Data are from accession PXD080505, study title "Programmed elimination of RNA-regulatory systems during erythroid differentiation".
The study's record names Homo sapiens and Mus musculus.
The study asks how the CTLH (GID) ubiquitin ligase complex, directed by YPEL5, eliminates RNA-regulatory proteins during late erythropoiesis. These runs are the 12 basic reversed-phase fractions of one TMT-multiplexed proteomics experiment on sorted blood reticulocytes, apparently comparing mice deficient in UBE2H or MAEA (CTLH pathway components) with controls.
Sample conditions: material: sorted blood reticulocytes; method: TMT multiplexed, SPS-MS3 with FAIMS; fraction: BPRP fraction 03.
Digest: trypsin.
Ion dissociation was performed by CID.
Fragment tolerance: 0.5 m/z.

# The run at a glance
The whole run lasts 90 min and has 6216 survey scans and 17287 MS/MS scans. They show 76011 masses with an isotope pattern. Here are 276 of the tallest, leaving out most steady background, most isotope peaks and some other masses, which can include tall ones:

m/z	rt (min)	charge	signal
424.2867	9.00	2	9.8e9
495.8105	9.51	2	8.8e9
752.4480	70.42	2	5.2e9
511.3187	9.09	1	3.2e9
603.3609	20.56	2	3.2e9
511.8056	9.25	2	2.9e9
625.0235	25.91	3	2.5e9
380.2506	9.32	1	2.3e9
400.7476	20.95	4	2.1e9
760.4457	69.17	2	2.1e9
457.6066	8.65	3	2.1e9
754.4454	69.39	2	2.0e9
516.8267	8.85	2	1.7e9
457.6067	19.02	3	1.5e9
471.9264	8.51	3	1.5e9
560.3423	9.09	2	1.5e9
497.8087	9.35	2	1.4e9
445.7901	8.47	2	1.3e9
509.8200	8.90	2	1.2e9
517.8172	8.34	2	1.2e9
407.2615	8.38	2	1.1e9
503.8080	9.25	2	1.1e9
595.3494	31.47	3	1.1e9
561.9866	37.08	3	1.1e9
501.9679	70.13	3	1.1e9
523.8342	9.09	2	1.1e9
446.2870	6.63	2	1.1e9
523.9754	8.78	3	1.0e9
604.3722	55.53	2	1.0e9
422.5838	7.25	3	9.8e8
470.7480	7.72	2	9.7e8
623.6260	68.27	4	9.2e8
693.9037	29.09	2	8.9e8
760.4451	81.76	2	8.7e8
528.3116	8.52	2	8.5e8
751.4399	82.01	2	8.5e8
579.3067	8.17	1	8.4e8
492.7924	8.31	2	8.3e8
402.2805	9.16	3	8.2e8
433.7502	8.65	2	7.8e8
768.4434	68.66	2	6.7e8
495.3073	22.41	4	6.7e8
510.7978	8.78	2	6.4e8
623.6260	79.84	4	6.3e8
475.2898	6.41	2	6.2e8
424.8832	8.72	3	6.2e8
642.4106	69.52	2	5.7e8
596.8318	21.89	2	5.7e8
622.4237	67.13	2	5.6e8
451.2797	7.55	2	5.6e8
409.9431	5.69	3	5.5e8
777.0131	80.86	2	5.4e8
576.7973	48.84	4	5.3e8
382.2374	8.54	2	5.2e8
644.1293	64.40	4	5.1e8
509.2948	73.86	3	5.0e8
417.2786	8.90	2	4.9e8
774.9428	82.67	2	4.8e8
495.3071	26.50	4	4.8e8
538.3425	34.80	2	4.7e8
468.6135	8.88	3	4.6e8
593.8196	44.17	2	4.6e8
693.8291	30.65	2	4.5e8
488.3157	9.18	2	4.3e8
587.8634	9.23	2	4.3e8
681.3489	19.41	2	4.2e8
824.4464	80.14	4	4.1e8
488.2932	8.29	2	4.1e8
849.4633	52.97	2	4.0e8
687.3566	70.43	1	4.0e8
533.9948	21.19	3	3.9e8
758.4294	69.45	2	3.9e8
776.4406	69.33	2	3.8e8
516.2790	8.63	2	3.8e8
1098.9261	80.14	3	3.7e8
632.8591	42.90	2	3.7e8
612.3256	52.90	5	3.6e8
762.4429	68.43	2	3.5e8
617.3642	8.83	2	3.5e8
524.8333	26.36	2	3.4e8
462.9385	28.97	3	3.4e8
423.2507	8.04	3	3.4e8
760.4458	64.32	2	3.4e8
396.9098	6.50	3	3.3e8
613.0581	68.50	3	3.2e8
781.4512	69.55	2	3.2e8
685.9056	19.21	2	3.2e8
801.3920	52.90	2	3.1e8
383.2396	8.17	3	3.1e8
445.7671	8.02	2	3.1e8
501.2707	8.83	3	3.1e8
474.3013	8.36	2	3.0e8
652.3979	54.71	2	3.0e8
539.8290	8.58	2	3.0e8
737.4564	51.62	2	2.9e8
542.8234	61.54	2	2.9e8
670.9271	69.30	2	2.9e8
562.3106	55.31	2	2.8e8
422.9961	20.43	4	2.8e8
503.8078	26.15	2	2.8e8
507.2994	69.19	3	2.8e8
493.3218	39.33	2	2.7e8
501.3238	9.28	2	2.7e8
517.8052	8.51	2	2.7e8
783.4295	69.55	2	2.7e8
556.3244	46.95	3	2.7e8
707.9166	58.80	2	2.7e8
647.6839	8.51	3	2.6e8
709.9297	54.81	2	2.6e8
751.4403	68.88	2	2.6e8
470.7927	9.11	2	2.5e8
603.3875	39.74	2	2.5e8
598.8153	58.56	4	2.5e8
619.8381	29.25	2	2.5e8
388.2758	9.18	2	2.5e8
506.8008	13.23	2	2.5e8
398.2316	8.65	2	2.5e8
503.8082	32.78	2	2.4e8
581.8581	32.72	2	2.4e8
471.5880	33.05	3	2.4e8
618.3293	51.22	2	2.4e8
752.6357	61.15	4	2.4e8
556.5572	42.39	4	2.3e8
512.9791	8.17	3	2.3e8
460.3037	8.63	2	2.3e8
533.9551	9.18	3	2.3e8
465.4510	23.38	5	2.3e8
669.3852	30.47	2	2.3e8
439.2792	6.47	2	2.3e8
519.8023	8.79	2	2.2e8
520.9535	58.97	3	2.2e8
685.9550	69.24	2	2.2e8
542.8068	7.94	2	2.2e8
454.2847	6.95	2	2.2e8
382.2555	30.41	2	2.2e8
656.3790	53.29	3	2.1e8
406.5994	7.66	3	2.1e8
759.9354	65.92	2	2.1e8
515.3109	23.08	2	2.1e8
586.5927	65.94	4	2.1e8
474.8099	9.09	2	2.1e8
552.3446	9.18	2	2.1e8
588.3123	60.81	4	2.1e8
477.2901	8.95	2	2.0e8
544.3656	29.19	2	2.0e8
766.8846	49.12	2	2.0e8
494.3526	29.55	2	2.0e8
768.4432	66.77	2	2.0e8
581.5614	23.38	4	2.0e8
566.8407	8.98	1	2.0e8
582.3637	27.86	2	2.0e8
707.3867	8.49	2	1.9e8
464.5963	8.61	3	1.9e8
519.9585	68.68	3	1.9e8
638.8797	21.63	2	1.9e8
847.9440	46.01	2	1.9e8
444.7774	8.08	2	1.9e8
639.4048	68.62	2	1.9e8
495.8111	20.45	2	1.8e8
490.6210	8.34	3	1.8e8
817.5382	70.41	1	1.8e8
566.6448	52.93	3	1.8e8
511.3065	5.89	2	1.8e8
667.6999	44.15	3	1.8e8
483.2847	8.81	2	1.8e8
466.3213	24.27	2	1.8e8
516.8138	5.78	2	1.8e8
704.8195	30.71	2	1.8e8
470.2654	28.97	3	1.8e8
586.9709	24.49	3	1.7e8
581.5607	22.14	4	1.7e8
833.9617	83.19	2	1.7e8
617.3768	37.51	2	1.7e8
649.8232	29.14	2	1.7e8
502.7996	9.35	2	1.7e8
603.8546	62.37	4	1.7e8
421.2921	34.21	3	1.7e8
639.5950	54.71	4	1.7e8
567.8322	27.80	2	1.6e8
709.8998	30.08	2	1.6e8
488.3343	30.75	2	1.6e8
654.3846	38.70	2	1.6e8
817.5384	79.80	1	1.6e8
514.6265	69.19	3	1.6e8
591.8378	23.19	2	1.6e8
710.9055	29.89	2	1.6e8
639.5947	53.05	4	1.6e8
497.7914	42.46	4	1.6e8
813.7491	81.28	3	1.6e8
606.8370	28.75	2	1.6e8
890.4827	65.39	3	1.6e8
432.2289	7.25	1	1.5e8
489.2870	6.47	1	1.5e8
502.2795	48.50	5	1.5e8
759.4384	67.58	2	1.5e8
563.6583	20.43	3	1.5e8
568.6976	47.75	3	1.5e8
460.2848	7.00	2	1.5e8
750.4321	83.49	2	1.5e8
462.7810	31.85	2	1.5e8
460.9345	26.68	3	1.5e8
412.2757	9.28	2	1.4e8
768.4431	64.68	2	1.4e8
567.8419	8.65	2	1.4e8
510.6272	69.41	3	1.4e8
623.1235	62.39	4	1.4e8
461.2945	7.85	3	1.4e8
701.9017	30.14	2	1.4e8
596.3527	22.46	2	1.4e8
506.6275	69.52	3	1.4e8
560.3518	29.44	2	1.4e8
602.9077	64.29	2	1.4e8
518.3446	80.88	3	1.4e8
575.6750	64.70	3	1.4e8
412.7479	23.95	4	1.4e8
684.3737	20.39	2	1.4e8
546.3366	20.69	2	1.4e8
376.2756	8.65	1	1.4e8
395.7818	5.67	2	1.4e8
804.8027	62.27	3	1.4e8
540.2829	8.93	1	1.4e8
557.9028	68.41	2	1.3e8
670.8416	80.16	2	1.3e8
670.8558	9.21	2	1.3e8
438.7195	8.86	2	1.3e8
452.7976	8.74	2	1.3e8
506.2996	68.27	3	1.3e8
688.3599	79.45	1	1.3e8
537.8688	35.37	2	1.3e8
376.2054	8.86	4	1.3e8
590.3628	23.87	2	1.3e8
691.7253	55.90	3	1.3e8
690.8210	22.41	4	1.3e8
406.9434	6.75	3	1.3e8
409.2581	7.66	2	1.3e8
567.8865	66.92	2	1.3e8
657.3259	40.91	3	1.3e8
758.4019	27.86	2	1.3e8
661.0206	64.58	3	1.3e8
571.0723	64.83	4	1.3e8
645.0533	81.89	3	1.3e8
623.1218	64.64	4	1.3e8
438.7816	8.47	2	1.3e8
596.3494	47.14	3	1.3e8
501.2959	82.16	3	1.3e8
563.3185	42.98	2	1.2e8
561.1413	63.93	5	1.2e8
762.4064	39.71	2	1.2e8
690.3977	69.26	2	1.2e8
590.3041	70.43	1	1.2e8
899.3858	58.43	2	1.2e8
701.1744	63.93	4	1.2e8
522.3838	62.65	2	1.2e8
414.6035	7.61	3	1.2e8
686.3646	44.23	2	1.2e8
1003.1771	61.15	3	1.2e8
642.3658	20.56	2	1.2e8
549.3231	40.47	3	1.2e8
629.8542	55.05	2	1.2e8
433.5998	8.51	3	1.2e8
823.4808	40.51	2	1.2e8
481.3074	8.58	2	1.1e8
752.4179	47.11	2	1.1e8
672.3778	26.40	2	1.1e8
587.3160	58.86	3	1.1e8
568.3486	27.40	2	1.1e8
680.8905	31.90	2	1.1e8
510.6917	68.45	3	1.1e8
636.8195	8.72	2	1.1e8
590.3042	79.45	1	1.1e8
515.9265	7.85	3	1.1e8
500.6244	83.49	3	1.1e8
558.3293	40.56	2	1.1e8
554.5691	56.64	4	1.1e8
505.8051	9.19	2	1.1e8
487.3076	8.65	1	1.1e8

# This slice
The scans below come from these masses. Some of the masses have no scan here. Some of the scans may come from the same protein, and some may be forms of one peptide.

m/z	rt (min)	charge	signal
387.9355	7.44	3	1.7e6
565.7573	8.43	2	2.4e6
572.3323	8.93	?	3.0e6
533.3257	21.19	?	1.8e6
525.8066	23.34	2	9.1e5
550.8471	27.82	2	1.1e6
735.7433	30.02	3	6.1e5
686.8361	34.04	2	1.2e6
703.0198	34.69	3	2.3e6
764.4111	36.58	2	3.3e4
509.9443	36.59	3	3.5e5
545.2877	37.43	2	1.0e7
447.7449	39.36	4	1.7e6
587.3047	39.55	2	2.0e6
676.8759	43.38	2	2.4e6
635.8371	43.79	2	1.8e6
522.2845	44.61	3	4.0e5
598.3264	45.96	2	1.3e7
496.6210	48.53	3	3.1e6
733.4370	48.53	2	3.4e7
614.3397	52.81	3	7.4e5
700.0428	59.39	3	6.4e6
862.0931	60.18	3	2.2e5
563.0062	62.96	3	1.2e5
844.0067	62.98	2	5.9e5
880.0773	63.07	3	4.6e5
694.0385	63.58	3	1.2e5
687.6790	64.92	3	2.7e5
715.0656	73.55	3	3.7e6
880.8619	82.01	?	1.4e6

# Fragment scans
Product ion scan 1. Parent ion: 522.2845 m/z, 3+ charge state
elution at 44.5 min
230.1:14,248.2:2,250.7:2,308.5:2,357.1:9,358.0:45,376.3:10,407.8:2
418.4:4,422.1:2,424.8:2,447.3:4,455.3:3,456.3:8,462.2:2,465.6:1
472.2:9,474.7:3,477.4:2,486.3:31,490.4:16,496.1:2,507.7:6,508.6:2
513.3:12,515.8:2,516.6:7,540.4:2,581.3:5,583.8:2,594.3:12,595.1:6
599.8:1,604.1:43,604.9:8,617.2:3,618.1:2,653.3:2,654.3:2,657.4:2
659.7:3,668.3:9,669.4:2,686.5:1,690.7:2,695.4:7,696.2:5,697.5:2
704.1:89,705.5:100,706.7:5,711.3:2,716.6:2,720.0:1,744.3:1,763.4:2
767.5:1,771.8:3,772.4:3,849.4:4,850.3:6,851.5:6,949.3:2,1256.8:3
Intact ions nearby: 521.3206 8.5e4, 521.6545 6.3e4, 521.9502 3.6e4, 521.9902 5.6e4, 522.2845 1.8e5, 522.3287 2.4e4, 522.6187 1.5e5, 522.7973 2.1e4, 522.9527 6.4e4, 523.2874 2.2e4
Proposed peptide: not identified

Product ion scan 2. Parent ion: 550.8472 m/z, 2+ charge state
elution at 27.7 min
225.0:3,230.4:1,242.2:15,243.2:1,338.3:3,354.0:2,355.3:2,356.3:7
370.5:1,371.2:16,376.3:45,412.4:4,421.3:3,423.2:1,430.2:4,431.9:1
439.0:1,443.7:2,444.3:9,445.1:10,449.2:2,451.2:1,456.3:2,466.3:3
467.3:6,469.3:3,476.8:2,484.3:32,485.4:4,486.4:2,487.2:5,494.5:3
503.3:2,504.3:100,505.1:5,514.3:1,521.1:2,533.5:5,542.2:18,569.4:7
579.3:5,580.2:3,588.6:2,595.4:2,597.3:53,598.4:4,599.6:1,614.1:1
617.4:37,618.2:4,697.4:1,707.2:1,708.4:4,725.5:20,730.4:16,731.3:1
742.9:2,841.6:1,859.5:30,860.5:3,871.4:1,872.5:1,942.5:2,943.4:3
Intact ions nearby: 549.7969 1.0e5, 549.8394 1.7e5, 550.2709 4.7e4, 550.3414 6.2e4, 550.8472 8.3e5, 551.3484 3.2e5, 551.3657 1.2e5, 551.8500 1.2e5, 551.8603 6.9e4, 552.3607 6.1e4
Proposed peptide: LQELIQK(tmt) - very strong
Assignments: 504.3 (y(2)) | 597.3 (b(5)) | 376.3 (y(1)) | 617.4 (y(3)) | 484.3 (b(4)) | 859.5 (y(5)) | 725.5 (b(6)) | 542.2 (parent-H2O^2+) | 730.4 (y(4)) | 371.2 (b(3)) | 242.2 (b(2)) | 569.4 (a(5)) | 467.3 (b(4)-NH3) | 579.3 (b(5)-H2O) | 487.2 (y(2)-NH3) | 708.4 (b(6)-NH3) | 598.4 (b(5) 13C) | 485.4 (b(4) 13C) | 618.2 (y(3) 13C) | 494.5 (y(6)^2+) | 860.5 (y(5) 13C) | 466.3 (b(4)-H2O) | 225.0 (b(2)-NH3) | 731.3 (y(4) 13C)

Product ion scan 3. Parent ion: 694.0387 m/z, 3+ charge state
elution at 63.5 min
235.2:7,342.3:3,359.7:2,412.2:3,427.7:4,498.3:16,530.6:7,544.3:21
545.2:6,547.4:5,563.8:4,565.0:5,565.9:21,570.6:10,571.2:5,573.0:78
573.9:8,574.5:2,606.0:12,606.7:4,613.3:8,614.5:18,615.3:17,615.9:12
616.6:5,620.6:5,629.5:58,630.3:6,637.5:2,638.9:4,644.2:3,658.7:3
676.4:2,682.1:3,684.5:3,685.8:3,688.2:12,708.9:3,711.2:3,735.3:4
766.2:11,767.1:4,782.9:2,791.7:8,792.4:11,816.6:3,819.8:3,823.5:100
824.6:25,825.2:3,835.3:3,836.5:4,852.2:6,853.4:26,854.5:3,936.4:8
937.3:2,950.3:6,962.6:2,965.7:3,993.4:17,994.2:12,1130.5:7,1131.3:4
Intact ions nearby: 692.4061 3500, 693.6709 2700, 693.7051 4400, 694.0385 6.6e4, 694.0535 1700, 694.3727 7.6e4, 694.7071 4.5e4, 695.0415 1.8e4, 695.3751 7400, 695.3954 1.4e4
Proposed peptide: (tmt)-GTSYQSPHGIPIDLLD(-h2o)R - moderate
Assignments: 823.5 (y(7)) | 573.0 (b(9)^2+) | 629.5 (b(10)^2+) | 853.4 (b(6)) | 824.6 (y(7) 13C) | 544.3 (b(8)^2+) | 565.9 (y(10)^2+) | 614.5 (y(11)^2+) | 993.4 (y(9)) | 498.3 (y(4)) | 688.2 (parent-H2O^3+) | 994.2 (y(9) 13C) | 766.2 (b(5)) | 792.4 (b(13)^2+) | 613.3 (y(5)) | 936.4 (y(8)) | 1130.5 (y(10)) | 950.3 (b(7)) | 767.1 (b(5) 13C) | 1131.3 (y(10) 13C) | 854.5 (b(6) 13C) | 835.3 (b(6)-H2O) | 937.3 (y(8) 13C)

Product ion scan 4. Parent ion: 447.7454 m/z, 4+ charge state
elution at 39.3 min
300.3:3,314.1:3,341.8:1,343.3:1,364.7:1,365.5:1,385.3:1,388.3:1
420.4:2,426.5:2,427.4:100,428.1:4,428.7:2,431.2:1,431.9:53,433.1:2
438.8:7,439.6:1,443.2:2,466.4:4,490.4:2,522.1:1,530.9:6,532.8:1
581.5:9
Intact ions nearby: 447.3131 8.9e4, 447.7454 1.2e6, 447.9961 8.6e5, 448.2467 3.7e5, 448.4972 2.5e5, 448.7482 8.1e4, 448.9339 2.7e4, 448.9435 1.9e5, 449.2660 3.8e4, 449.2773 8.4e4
Proposed peptide: (tmt)-IM(ox)HTEGFWRPLR - strong
Assignments: 581.5 (y(9)^2+) | 530.9 (y(8)^2+) | 466.4 (y(7)^2+)

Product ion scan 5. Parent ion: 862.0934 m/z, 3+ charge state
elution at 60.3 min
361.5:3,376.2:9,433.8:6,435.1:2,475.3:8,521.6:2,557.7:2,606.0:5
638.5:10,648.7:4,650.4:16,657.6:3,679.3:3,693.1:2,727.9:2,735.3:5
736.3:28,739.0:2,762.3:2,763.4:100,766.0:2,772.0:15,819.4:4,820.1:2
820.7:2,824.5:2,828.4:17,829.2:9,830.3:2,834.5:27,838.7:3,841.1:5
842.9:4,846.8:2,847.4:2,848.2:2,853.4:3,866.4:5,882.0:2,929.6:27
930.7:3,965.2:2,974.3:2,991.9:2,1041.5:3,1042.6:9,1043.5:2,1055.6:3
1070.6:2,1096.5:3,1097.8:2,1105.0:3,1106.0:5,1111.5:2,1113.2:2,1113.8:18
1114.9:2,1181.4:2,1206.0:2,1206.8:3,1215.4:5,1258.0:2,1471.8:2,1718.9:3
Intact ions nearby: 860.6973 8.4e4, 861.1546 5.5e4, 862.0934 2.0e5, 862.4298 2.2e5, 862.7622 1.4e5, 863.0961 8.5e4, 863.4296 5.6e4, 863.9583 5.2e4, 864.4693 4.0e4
Proposed peptide: (tmt)-QAHLC(triox)VLASNC(cam)DEPMYVK(tmt) - strong
Assignments: 736.3 (y(10)^2+) | 929.6 (b(6)) | 1113.8 (b(8) or y(17)^2+) | 828.4 (y(12)^2+) | 772.0 (y(11)^2+) | 638.5 (y(3)) | 376.2 (y(1)) | 1042.6 (b(7)) | 475.3 (y(2)) | 433.8 (y(5)^2+) | 866.4 (y(5)) | 1055.6 (b(16)^2+) | 679.3 (b(4)) | 1718.9 (b(13)) | 930.7 (b(6) 13C) | 1043.5 (b(7) 13C) | 1471.8 (y(10)) | 693.1 (y(9)^2+)

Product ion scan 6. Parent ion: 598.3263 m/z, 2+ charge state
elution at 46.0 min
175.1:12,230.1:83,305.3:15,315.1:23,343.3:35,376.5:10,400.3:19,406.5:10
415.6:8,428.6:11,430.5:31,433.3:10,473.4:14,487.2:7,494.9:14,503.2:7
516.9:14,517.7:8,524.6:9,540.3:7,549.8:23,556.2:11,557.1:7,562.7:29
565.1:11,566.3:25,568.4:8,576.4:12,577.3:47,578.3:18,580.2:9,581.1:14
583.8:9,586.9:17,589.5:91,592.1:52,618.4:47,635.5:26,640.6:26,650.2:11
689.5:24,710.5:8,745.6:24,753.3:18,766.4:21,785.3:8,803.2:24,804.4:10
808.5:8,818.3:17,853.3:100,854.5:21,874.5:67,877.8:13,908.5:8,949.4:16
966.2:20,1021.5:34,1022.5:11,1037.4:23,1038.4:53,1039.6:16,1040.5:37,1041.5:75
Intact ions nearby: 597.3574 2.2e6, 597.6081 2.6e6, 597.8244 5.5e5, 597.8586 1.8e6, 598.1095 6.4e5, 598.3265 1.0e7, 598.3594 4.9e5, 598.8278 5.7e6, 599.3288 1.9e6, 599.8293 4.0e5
Proposed peptide: (tmt)-LSGMANAFR - very strong
Assignments: 853.3 (y(8)) | 589.5 (parent-H2O^2+) | 874.5 (b(7)) | 618.4 (b(4)) | 343.3 (b(1)) | 1021.5 (b(8)) | 430.5 (b(2)) | 689.5 (b(5)) | 854.5 (y(8) 13C) | 766.4 (y(7)) | 175.1 (y(1)) | 1022.5 (b(8) 13C) | 487.2 (b(3))

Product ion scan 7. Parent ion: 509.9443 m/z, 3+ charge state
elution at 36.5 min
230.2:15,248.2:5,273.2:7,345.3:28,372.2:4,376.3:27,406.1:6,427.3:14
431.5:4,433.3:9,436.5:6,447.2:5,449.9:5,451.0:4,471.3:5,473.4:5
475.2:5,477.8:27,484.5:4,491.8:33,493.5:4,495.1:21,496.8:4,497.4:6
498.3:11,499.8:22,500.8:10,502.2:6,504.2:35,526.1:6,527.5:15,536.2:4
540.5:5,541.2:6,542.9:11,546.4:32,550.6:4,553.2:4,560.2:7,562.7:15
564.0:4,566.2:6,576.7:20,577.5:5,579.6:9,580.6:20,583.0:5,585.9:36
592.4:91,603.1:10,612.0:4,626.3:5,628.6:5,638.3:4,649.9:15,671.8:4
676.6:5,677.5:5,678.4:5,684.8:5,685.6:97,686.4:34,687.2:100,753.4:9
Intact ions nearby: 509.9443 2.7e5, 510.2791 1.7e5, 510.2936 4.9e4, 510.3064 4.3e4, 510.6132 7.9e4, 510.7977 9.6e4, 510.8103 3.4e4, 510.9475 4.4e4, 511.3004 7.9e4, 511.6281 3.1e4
Proposed peptide: (tmt)-DVWSNEAVK(tmt) with a sodium ion in place of a proton (+21.982 Da); the site is not settled - strong
Assignments: 592.4 (y(8)^2+) | 504.2 (parent-H2O^3+) | 491.8 (b(6)^2+) | 546.4 (y(3)) | 345.3 (b(1)) | 376.3 (y(1)) | 576.7 (b(8)^2+) | 527.5 (b(7)^2+) | 542.9 (y(7)^2+) | 449.9 (y(6)^2+) | 475.2 (y(2))

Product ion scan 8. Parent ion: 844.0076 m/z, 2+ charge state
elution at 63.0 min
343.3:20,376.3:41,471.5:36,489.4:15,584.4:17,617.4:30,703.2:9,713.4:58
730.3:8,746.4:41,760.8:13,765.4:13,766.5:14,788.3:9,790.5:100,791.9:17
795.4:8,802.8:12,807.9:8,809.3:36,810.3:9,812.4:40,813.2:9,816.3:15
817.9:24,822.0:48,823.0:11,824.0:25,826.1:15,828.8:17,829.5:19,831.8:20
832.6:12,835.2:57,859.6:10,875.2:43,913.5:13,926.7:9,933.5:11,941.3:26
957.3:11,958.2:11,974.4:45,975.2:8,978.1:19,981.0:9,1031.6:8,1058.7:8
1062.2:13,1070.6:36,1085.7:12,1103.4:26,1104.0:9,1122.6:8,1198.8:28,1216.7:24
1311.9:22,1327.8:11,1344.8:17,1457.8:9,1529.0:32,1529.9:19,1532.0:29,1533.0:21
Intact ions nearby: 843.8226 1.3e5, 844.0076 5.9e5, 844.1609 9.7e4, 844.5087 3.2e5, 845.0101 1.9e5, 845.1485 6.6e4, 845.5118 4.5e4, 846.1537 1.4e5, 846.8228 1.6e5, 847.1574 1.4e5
Proposed peptide: (tmt)-LQLEVEEQLK(tmt) - very strong
Assignments: 713.4 (b(4)) | 835.2 (parent-H2O^2+) | 974.4 (y(6)) | 875.2 (y(5)) | 746.4 (y(4)) | 376.3 (y(1)) | 812.4 (b(5)) | 471.5 (b(2) or y(2)-H2O) | 1070.6 (b(7)) | 617.4 (y(3)) | 1198.8 (b(8) or y(8)-H2O) | 1103.4 (y(7)) | 1216.7 (y(8)) | 1311.9 (b(9)) | 343.3 (b(1)) | 584.4 (b(3)) | 1344.8 (y(9)) | 489.4 (y(2)) | 1327.8 (y(9)-NH3) | 813.2 (b(5) 13C) | 795.4 (b(5)-NH3)

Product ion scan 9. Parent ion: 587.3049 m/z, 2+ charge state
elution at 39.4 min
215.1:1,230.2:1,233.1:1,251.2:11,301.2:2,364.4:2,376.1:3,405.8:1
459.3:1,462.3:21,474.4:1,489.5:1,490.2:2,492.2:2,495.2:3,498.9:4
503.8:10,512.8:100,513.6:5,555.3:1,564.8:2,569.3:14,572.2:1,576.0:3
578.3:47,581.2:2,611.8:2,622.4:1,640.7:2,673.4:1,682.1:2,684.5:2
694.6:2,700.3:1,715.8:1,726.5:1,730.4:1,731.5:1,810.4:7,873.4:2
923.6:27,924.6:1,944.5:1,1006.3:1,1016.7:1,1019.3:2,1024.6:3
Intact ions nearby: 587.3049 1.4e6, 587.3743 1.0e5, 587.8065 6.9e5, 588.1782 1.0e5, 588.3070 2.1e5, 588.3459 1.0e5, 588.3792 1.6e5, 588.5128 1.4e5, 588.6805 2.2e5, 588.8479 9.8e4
Proposed peptide: (tmt)-SYTTQLTM - very strong
Assignments: 578.3 (parent-H2O^2+) | 923.6 (b(6)) | 462.3 (b(2)-H2O) | 251.2 (y(2)) | 810.4 (b(5)) | 1024.6 (b(7)) | 364.4 (y(3)) | 924.6 (b(6) 13C)

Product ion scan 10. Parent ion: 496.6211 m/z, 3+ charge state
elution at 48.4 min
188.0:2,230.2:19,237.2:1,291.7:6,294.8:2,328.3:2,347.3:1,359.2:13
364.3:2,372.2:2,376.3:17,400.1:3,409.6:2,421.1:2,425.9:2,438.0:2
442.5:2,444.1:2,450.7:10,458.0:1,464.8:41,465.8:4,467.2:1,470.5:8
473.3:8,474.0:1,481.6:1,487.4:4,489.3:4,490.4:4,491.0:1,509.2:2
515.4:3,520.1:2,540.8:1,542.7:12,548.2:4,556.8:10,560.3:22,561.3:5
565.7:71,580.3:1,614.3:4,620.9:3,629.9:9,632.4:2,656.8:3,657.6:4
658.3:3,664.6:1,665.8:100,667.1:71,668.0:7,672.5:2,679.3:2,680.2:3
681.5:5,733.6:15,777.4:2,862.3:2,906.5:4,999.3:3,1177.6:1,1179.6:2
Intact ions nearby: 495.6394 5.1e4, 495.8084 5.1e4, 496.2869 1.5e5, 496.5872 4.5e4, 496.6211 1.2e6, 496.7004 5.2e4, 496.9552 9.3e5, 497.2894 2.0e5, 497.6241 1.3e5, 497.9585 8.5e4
Proposed peptide: (tmt)-EVGVYEALK(tmt) + a sodium ion in place of a proton (+21.982 Da) (site open) - strong
Assignments: 565.7 (y(8)^2+) | 464.8 (b(6)^2+) | 560.3 (y(3)) | 376.3 (y(1)) | 359.2 (b(1)) | 561.3 (y(3) 13C) | 489.3 (y(2)) | 614.3 (b(4)) | 999.3 (b(7)) | 777.4 (b(5))

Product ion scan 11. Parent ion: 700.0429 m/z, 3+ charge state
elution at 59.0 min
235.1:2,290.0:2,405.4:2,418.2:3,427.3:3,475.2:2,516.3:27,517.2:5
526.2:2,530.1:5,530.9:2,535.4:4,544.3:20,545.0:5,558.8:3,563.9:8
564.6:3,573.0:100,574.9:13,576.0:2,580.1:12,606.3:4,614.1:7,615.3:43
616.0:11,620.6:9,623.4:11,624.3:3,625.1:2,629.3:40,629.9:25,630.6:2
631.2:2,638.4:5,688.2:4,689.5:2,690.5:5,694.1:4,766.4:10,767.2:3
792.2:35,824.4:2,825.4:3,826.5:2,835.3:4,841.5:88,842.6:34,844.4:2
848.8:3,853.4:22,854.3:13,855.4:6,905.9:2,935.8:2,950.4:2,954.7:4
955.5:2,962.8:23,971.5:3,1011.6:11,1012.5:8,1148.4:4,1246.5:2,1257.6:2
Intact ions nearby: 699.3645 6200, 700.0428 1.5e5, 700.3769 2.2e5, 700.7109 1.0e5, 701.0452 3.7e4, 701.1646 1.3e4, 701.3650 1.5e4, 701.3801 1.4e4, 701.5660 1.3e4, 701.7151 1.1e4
Proposed peptide: (tmt)-GTSYQSPHGIPIDLLDR - very strong
Assignments: 573.0 (b(9)^2+) | 841.5 (y(7)) | 629.3 (b(10)^2+) | 792.2 (b(13)^2+) | 842.6 (y(7) 13C) | 516.3 (y(4)) | 962.8 (b(16)^2+) | 853.4 (b(6)) | 544.3 (b(8)^2+) | 574.9 (y(10)^2+) | 854.3 (b(6) 13C) | 623.4 (y(11)^2+) | 1011.6 (y(9)) | 766.4 (b(5)) | 620.6 (b(10)-H2O^2+) | 563.9 (b(9)-H2O^2+) | 1012.5 (y(9) 13C) | 517.2 (y(4) 13C) | 638.4 (b(4)) | 954.7 (y(8)) | 767.2 (b(5) 13C) | 825.4 (a(6)) | 475.2 (b(3)) | 950.4 (b(7)) | 955.5 (y(8) 13C) | 1257.6 (b(10))

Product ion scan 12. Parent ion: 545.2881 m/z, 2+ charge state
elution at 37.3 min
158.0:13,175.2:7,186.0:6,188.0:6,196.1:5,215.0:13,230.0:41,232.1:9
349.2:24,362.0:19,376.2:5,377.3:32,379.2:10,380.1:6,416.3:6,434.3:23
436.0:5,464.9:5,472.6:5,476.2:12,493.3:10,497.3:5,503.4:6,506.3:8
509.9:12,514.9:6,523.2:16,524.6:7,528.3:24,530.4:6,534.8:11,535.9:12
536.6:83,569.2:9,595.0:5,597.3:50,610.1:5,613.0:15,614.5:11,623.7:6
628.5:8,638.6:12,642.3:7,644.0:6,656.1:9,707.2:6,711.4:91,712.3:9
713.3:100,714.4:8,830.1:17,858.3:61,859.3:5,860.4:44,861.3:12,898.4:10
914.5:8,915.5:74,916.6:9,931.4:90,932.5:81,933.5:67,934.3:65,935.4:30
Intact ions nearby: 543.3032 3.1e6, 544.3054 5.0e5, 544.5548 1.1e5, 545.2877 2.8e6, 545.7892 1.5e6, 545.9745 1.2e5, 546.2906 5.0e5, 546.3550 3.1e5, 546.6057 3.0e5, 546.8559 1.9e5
Proposed peptide: (tmt)-FGYNFGR - very strong
Assignments: 713.3 (y(6)) | 711.4 (b(4)) | 536.6 (parent-H2O^2+) | 915.5 (b(6)) | 858.3 (b(5)) | 597.3 (b(3)) | 377.3 (b(1)) | 349.2 (a(1)) | 434.3 (b(2)) | 158.0 (y(1)-NH3) | 215.0 (y(2)-NH3) | 476.2 (y(4)-NH3) | 493.3 (y(4)) | 379.2 (y(3)) | 898.4 (b(6)-NH3) | 712.3 (b(4) 13C) | 656.1 (y(5)) | 232.1 (y(2)) | 916.6 (b(6) 13C) | 569.2 (a(3)) | 714.4 (y(6) 13C) | 175.2 (y(1)) | 416.3 (b(2)-H2O) | 859.3 (b(5) 13C)

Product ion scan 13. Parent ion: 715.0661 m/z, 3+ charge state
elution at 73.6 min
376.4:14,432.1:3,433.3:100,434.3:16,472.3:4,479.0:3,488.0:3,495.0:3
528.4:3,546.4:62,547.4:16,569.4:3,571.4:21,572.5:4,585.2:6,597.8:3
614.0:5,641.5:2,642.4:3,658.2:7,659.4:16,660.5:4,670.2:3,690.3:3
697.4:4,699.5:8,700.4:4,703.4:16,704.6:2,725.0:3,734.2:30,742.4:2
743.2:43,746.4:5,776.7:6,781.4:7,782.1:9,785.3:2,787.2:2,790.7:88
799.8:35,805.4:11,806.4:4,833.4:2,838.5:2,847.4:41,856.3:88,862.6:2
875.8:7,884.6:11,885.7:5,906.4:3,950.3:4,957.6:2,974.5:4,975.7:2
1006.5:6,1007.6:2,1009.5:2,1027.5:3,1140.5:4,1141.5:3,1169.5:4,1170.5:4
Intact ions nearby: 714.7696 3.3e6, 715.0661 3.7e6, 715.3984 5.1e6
Proposed peptide: (tmt)-EIVSFGSGYGGNSLLGK(tmt) - very strong
Assignments: 433.3 (y(2)) | 790.7 (b(14)-H2O^2+) | 856.3 (b(15)^2+) | 546.4 (y(3)) | 743.2 (b(13)^2+ or y(13)^2+) | 799.8 (b(14)^2+) | 734.2 (b(13)-H2O^2+ or y(13)-H2O^2+) | 571.4 (b(3)) | 547.4 (y(3) 13C) | 434.3 (y(2) 13C) | 659.4 (y(4)) | 376.4 (y(1)) | 884.6 (b(16)^2+) | 805.4 (b(5)) | 699.5 (b(12)^2+) | 658.2 (b(4)) | 1006.5 (b(8)) | 746.4 (y(5)) | 472.3 (b(2)) | 974.5 (y(8)) | 806.4 (b(5) 13C) | 660.5 (y(4) 13C) | 572.5 (b(3) 13C) | 1169.5 (b(9)) | 569.4 (y(9)^2+) | 597.8 (y(10)^2+) | 528.4 (y(3)-H2O) | 488.0 (y(8)^2+) | 862.6 (b(6)) | 1007.6 (b(8) 13C)

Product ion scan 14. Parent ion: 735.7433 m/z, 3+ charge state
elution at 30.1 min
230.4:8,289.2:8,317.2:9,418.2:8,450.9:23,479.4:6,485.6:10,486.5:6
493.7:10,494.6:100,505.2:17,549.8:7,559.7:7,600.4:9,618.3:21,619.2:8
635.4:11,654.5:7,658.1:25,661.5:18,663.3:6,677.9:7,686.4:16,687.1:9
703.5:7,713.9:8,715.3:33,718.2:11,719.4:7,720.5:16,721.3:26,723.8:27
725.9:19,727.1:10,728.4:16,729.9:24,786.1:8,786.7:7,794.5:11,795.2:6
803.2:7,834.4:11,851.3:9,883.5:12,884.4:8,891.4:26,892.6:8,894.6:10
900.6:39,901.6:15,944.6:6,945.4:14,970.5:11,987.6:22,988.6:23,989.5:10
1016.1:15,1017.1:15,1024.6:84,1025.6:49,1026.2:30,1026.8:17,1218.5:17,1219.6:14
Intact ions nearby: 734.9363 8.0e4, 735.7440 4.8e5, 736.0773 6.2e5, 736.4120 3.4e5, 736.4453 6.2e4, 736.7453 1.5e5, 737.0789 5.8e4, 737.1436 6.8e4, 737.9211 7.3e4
Proposed peptide: (tmt)-STSIDTGPTESPASLK(tmt)R - very strong
Assignments: 494.6 (b(8)^2+ or y(7)^2+) | 900.6 (y(6)) | 715.3 (b(5)-H2O) | 891.4 (b(7)) | 658.1 (y(10)^2+) | 729.9 (parent-H2O^3+) | 450.9 (y(6)^2+) | 988.6 (b(8)) | 987.6 (y(7)) | 618.3 (b(4)) | 1218.5 (b(10)) | 505.2 (b(3)) | 686.4 (y(11)^2+) | 901.6 (y(6) 13C) | 1016.1 (b(16)^2+) | 1219.6 (b(10) 13C) | 945.4 (y(16)^2+) | 883.5 (y(6)-NH3) | 970.5 (y(7)-NH3 or b(8)-H2O) | 794.5 (y(13)^2+) | 834.4 (b(6)) | 989.5 (b(8) 13C) | 894.6 (y(15)^2+) | 851.3 (y(14)^2+) | 317.2 (b(1)) | 600.4 (b(4)-H2O or y(9)-H2O^2+) | 418.2 (b(2)) | 289.2 (a(1)) | 892.6 (b(7) 13C) | 619.2 (b(4) 13C) | 884.4 (y(6)-NH3 13C) | 549.8 (y(8)-H2O^2+)

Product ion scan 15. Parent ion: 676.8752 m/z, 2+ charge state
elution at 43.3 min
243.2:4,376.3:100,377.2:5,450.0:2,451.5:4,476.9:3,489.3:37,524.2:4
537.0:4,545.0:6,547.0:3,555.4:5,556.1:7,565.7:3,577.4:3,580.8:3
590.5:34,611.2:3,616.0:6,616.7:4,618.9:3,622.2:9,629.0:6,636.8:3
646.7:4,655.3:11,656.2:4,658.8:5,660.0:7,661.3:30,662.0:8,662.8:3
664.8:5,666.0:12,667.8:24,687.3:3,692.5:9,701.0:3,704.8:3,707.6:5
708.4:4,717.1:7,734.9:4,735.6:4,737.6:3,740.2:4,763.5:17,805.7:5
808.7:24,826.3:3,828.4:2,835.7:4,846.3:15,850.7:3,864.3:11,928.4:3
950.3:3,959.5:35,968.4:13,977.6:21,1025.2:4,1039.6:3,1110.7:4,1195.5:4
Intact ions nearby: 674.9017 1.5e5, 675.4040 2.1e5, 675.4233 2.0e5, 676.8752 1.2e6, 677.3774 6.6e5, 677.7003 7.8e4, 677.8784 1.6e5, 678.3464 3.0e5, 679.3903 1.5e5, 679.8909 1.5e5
Proposed peptide: IEAAC(cam)FATIK(tmt) - very strong
Assignments: 376.3 (y(1)) | 489.3 (y(2)) | 959.5 (b(9)-H2O) | 590.5 (y(3)) | 661.3 (y(4)) | 667.8 (parent-H2O^2+) | 808.7 (y(5)) | 977.6 (b(9)) | 763.5 (b(7)) | 846.3 (b(8)-H2O) | 968.4 (y(6)) | 864.3 (b(8)) | 692.5 (b(6)) | 377.2 (y(1) 13C) | 243.2 (b(2)) | 1110.7 (y(8)) | 1039.6 (y(7))

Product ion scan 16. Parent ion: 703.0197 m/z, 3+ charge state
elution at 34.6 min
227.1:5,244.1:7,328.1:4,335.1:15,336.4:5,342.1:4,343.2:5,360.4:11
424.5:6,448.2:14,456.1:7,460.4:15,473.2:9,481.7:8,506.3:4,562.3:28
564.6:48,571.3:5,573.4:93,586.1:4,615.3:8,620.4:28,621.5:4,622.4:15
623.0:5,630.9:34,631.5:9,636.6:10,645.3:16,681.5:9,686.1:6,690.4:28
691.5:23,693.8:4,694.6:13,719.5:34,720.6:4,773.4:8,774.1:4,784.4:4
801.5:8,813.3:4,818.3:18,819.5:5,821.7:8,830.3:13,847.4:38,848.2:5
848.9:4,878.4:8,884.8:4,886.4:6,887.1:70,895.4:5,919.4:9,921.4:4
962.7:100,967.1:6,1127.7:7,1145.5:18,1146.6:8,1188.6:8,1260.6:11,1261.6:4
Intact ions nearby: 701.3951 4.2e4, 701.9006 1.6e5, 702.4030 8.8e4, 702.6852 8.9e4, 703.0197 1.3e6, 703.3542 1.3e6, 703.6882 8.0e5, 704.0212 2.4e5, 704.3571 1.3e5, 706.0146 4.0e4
Proposed peptide: (tmt)-LYNVQDPETQQNLC(cam)R - very strong
Assignments: 962.7 (b(6)) | 573.4 (y(9)^2+) | 887.1 (b(13)^2+) | 847.4 (b(5)) | 719.5 (b(4)) | 630.9 (y(10)^2+) | 690.4 (y(5)) | 620.4 (b(3)) | 562.3 (y(4)) | 1145.5 (y(9)) | 818.3 (y(6)) | 645.3 (b(9)^2+) | 460.4 (y(7)^2+) | 335.1 (y(2)) | 448.2 (y(3)) | 830.3 (b(12)^2+) | 694.6 (y(11)^2+) | 1260.6 (y(10)) | 360.4 (b(4)^2+) | 636.6 (b(9)-H2O^2+) | 919.4 (y(7)) | 773.4 (b(11)^2+) | 1188.6 (b(8)) | 1146.6 (y(9) 13C) | 801.5 (y(13)^2+) | 967.1 (b(14)^2+) | 343.2 (b(1)) | 848.2 (b(5) 13C) | 506.3 (b(2)) | 1261.6 (y(10) 13C) | 621.5 (b(3) 13C) | 720.6 (b(4) 13C)

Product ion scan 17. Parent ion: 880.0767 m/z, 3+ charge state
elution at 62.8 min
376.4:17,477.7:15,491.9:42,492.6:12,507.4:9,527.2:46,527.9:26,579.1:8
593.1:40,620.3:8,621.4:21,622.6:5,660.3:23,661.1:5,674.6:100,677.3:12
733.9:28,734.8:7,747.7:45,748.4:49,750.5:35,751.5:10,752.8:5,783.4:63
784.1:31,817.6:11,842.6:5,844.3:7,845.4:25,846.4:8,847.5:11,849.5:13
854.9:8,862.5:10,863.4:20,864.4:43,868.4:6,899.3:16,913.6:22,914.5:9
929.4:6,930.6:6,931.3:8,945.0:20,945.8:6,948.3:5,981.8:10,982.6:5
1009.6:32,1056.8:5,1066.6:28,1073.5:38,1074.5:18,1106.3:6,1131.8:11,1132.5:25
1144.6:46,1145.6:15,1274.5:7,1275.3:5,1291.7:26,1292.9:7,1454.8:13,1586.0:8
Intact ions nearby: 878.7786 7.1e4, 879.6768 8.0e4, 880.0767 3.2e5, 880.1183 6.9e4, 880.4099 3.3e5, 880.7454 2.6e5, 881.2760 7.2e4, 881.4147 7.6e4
Proposed peptide: (tmt)-MMGAGPAHAMYFAC(cam)YENMK(tmt) - very strong
Assignments: 674.6 (b(11)^2+) | 783.4 (b(13)^2+) | 1144.6 (y(7)) | 527.2 (b(9)^2+) | 747.7 (b(12)^2+) | 491.9 (b(8)^2+) | 593.1 (b(10)^2+) | 1073.5 (y(6)) | 750.5 (y(4)) | 1009.6 (b(16)^2+) | 1066.6 (b(17)^2+) | 1291.7 (y(8)) | 845.4 (b(7)) | 660.3 (b(5)-NH3) | 913.6 (y(5)) | 621.4 (y(3)) | 863.4 (b(14)^2+) | 945.0 (b(15)^2+) | 1074.5 (y(6) 13C) | 376.4 (y(1)) | 1145.6 (y(7) 13C) | 1454.8 (y(9)) | 677.3 (b(5)) | 1131.8 (b(18)^2+) | 981.8 (y(14)^2+) | 751.5 (y(4) 13C) | 507.4 (y(2)) | 914.5 (y(5) 13C) | 846.4 (b(7) 13C) | 620.3 (b(4)) | 1292.9 (y(8) 13C) | 661.1 (b(5)-NH3 13C) | 622.6 (y(13)^3+)

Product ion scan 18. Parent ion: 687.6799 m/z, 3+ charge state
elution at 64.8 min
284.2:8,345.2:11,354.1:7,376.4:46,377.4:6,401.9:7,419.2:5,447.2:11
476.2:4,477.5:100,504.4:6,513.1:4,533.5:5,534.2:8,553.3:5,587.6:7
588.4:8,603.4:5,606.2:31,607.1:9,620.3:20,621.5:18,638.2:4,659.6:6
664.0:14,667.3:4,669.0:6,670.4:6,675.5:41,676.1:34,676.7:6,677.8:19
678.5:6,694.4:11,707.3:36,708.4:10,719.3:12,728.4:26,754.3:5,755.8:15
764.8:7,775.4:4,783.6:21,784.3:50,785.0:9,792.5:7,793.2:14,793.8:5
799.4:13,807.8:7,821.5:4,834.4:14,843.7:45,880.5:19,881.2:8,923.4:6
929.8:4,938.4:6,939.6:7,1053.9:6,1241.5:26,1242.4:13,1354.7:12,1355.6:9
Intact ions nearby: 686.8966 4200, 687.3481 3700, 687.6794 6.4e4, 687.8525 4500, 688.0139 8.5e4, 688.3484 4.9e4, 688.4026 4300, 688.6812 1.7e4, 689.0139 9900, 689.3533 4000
Proposed peptide: IAVYSC(cam)PFDGMITETK(tmt) - very strong
Assignments: 477.5 (y(2)) | 784.3 (b(14)-H2O^2+) | 376.4 (y(1)) | 843.7 (b(15)^2+) | 675.5 (y(10)-H2O^2+) | 707.3 (y(4)) | 606.2 (y(3)) | 728.4 (b(13)^2+) | 1241.5 (b(11)) | 677.8 (b(12)^2+) | 880.5 (y(13)-H2O^2+) | 755.8 (y(11)-H2O^2+ or y(11)-NH3^2+) | 793.2 (b(14)^2+) | 834.4 (b(15)-H2O^2+) | 1242.4 (b(11) 13C) | 1354.7 (b(12)) | 694.4 (b(6)) | 447.2 (b(4)) | 708.4 (y(4) 13C) | 607.1 (y(3) 13C) | 1355.6 (b(12) 13C) | 284.2 (b(3)) | 534.2 (b(5)) | 588.4 (y(3)-H2O) | 377.4 (y(1) 13C) | 669.0 (b(12)-H2O^2+) | 938.4 (b(8))

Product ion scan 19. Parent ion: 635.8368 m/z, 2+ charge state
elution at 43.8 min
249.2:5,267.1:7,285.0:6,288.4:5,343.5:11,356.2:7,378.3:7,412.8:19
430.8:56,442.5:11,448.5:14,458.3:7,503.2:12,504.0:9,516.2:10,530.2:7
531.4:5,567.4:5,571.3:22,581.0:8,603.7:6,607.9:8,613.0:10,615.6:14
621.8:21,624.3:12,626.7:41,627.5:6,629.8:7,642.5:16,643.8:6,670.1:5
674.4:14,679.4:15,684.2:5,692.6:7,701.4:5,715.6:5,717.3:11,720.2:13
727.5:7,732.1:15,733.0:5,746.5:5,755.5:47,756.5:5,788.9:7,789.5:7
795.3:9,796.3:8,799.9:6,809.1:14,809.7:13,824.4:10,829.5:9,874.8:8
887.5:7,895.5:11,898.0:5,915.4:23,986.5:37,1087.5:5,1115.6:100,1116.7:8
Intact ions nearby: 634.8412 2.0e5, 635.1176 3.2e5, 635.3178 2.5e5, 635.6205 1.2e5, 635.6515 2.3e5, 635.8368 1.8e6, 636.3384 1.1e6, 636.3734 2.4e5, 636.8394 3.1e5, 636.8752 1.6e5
Proposed peptide: (tmt)-LVEALC(cam)AEH - very strong
Assignments: 1115.6 (b(8)) | 755.5 (b(5)) | 626.7 (parent-H2O^2+) | 986.5 (b(7)) | 915.4 (b(6)) | 571.3 (b(3)) | 642.5 (b(4)) | 624.3 (b(4)-H2O) | 442.5 (b(2)) | 516.2 (y(4)) | 829.5 (y(7)) | 1116.7 (b(8) 13C) | 267.1 (y(2)-H2O) | 727.5 (a(5)) | 356.2 (y(3)) | 285.0 (y(2)) | 756.5 (b(5) 13C)

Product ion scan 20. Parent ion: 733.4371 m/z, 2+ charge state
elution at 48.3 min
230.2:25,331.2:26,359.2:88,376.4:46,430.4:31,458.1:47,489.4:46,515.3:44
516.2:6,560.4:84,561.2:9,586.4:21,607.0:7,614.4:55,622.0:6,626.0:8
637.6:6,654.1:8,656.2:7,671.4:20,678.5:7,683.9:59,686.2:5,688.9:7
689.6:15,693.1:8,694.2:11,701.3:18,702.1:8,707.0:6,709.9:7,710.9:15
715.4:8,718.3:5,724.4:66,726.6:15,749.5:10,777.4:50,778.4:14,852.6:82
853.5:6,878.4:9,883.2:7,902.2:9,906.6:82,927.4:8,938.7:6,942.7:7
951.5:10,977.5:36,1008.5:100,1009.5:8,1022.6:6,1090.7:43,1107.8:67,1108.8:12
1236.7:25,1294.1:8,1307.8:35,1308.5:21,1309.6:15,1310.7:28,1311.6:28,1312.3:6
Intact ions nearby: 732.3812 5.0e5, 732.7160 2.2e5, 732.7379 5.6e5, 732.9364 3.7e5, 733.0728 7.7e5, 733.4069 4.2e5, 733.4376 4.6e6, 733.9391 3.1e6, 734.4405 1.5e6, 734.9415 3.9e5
Compared with scan 10, this peptide measures about 21.98 Da lighter. Recurring here: scan 10's b(1), b(4), b(5), y(1), y(2) and y(3). Shifted by that mass: that scan's b(7) to 977.5.
Proposed peptide: (tmt)-EVGVYEALK(tmt) - very strong
Assignments: 1008.5 (y(7)) | 359.2 (b(1)) | 560.4 (y(3)) | 906.6 (b(6)) | 852.6 (y(5)) | 1107.8 (y(8)) | 724.4 (parent-H2O^2+) | 614.4 (b(4)) | 777.4 (b(5)) | 458.1 (b(2)) | 376.4 (y(1)) | 489.4 (y(2)) | 515.3 (b(3)) | 1090.7 (b(8)) | 977.5 (b(7)) | 430.4 (a(2)) | 331.2 (a(1)) | 586.4 (a(4)) | 671.4 (y(4)-H2O) | 689.6 (y(4)) | 778.4 (b(5) 13C) | 1108.8 (y(8) 13C) | 951.5 (y(6)) | 749.5 (a(5)) | 878.4 (a(6)) | 1009.5 (y(7) 13C) | 516.2 (b(3) 13C) | 853.5 (y(5) 13C)

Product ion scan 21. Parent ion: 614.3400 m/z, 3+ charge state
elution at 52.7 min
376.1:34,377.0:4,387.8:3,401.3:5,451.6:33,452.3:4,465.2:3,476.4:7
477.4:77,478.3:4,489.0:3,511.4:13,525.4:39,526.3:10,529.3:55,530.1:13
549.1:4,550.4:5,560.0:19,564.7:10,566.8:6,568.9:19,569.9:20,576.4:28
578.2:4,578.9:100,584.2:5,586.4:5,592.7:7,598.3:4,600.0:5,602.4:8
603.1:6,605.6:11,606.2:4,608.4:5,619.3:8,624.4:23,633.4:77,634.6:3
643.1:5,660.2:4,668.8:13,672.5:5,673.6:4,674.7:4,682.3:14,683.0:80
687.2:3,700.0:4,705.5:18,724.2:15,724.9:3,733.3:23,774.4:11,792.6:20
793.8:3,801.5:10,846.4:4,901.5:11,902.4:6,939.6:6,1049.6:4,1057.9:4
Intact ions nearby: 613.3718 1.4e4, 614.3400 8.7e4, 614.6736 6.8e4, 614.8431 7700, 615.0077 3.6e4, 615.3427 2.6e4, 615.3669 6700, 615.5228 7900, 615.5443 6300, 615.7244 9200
Proposed peptide: (tmt)-YHLMQFSEVTK(tmt) - very strong
Assignments: 683.0 (b(9)^2+) | 633.4 (b(8)^2+) | 477.4 (y(2)) | 525.4 (b(6)^2+) | 376.1 (y(1)) | 451.6 (b(5)^2+) | 576.4 (y(3)) | 624.4 (b(8)-H2O^2+) | 733.3 (b(10)^2+) | 792.6 (y(5)) | 560.0 (b(7)-H2O^2+) | 568.9 (b(7)^2+) | 705.5 (y(4)) | 774.4 (b(4)) | 939.6 (y(6)) | 600.0 (y(8)^2+) | 478.3 (y(2) 13C) | 377.0 (y(1) 13C)

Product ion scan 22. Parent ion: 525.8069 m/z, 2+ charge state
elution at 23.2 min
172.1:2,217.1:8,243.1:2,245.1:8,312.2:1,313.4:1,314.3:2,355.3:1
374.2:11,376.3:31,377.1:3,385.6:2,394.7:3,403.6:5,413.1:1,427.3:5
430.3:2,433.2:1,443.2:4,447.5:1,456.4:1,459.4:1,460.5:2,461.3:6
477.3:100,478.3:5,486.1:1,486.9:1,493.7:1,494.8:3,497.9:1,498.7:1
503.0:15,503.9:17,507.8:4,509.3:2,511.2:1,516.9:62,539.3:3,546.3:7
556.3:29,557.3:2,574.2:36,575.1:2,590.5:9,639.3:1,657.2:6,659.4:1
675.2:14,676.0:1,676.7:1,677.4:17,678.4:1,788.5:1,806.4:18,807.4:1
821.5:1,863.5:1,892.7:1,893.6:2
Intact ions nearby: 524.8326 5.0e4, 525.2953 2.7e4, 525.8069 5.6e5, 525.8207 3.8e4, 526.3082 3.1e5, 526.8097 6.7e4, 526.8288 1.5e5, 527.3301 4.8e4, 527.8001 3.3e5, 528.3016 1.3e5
Proposed peptide: MIESLTK(tmt) - very strong
Assignments: 477.3 (y(2)) | 516.9 (parent-H2O^2+) | 574.2 (b(5)) | 376.3 (y(1)) | 556.3 (b(5)-H2O) | 806.4 (y(5)) | 677.4 (y(4)) | 675.2 (b(6)) | 374.2 (b(3)) | 590.5 (y(3)) | 245.1 (b(2)) | 217.1 (a(2)) | 546.3 (a(5)) | 657.2 (b(6)-H2O) | 461.3 (b(4)) | 403.6 (y(5)^2+) | 478.3 (y(2) 13C) | 443.2 (b(4)-H2O) | 377.1 (y(1) 13C) | 394.7 (y(5)-H2O^2+) | 460.5 (y(6)^2+) | 575.1 (b(5) 13C) | 678.4 (y(4) 13C) | 807.4 (y(5) 13C) | 676.0 (b(6) 13C)

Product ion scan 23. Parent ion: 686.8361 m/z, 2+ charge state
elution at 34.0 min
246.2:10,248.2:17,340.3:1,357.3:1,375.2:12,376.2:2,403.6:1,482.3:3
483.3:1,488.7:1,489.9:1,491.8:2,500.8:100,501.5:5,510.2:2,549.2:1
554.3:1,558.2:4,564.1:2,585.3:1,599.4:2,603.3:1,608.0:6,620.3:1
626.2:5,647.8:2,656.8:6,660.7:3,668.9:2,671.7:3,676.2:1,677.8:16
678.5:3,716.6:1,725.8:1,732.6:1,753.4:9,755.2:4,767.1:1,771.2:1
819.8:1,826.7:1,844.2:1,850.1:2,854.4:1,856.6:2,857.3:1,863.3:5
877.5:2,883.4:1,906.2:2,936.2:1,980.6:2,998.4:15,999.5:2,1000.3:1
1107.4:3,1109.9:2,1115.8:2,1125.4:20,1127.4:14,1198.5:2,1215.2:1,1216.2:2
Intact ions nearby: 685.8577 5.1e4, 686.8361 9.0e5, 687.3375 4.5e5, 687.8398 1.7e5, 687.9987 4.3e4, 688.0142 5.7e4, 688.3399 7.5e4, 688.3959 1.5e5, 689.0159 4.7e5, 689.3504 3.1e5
Proposed peptide: not identified

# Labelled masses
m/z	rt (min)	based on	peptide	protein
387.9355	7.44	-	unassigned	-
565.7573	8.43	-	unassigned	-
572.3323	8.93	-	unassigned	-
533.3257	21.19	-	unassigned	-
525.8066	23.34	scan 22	MIESLTK(tmt)	Ruvbl2
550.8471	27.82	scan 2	LQELIQK(tmt)	Ipo5 (or a close relative)
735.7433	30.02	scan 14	(tmt)-STSIDTGPTESPASLK(tmt)R	Itsn1
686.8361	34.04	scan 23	unassigned	-
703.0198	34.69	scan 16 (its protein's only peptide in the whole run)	(tmt)-LYNVQDPETQQNLC(cam)R	Apobec3 (rests on one peptide)
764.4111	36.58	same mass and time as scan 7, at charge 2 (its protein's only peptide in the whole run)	(tmt)-DVWSNEAVK(tmt), carrying a sodium ion in place of a proton (+21.982 Da) at an undetermined site	Ubxn7 (rests on one peptide)
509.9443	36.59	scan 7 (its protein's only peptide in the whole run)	(tmt)-DVWSNEAVK(tmt) with a sodium ion in place of a proton (+21.982 Da); the site is not settled	Ubxn7 (rests on one peptide)
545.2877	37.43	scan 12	(tmt)-FGYNFGR	Pck2
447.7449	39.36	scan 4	(tmt)-IM(ox)HTEGFWRPLR	Slc25a37
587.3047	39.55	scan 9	(tmt)-SYTTQLTM	Slc25a37 (or a close relative)
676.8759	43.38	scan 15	IEAAC(cam)FATIK(tmt)	Idh3a
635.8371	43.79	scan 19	(tmt)-LVEALC(cam)AEH	Rps12
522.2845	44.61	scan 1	unassigned	-
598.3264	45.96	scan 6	(tmt)-LSGMANAFR	Slc25a37
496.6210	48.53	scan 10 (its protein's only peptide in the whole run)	(tmt)-EVGVYEALK(tmt) and a sodium ion in place of a proton (+21.982 Da), position not fixed by the fragments	Mdh1 (rests on one peptide)
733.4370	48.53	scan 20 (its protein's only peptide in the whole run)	(tmt)-EVGVYEALK(tmt)	Mdh1 (rests on one peptide)
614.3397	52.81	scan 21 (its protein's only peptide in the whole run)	(tmt)-YHLMQFSEVTK(tmt)	Pcid2 (rests on one peptide)
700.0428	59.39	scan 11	(tmt)-GTSYQSPHGIPIDLLDR	Ruvbl2
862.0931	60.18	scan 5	(tmt)-QAHLC(triox)VLASNC(cam)DEPMYVK(tmt)	Rps12
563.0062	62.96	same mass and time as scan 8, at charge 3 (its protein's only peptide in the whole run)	(tmt)-LQLEVEEQLK(tmt)	Haus4 (rests on one peptide)
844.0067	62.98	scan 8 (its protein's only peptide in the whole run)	(tmt)-LQLEVEEQLK(tmt)	Haus4 (rests on one peptide)
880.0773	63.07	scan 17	(tmt)-MMGAGPAHAMYFAC(cam)YENMK(tmt)	Slc25a37
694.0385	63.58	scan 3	(tmt)-GTSYQSPHGIPIDLLD(-h2o)R (uncertain)	Ruvbl2, if the peptide is right
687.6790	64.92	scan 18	IAVYSC(cam)PFDGMITETK(tmt)	Cct8
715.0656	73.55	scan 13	(tmt)-EIVSFGSGYGGNSLLGK(tmt)	Pck2
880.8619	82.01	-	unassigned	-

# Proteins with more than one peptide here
- Scans 4, 6, 9 and 17: 4 peptides of Mitoferrin-1 (Slc25a37, Q920G8). These scans cover residues 94-105, 111-129, 200-207 and 279-287 of its 338 residues. 1 of the peptides could also come from a close relative.
- Scans 5 and 19: 2 peptides of Small ribosomal subunit protein eS12 (Rps12, P63323). These scans cover residues 46-72 of its 132 residues.
- Scans 11 and 22: 2 peptides of RuvB-like 2 (Ruvbl2, Q9WTM5). These scans cover residues 178-184 and 337-353 of its 463 residues. Scan 3 may belong here too.
- Scans 12 and 13: 2 peptides of Phosphoenolpyruvate carboxykinase [GTP], mitochondrial (Pck2, Q8BH04). These scans cover residues 245-261 and 504-510 of its 640 residues.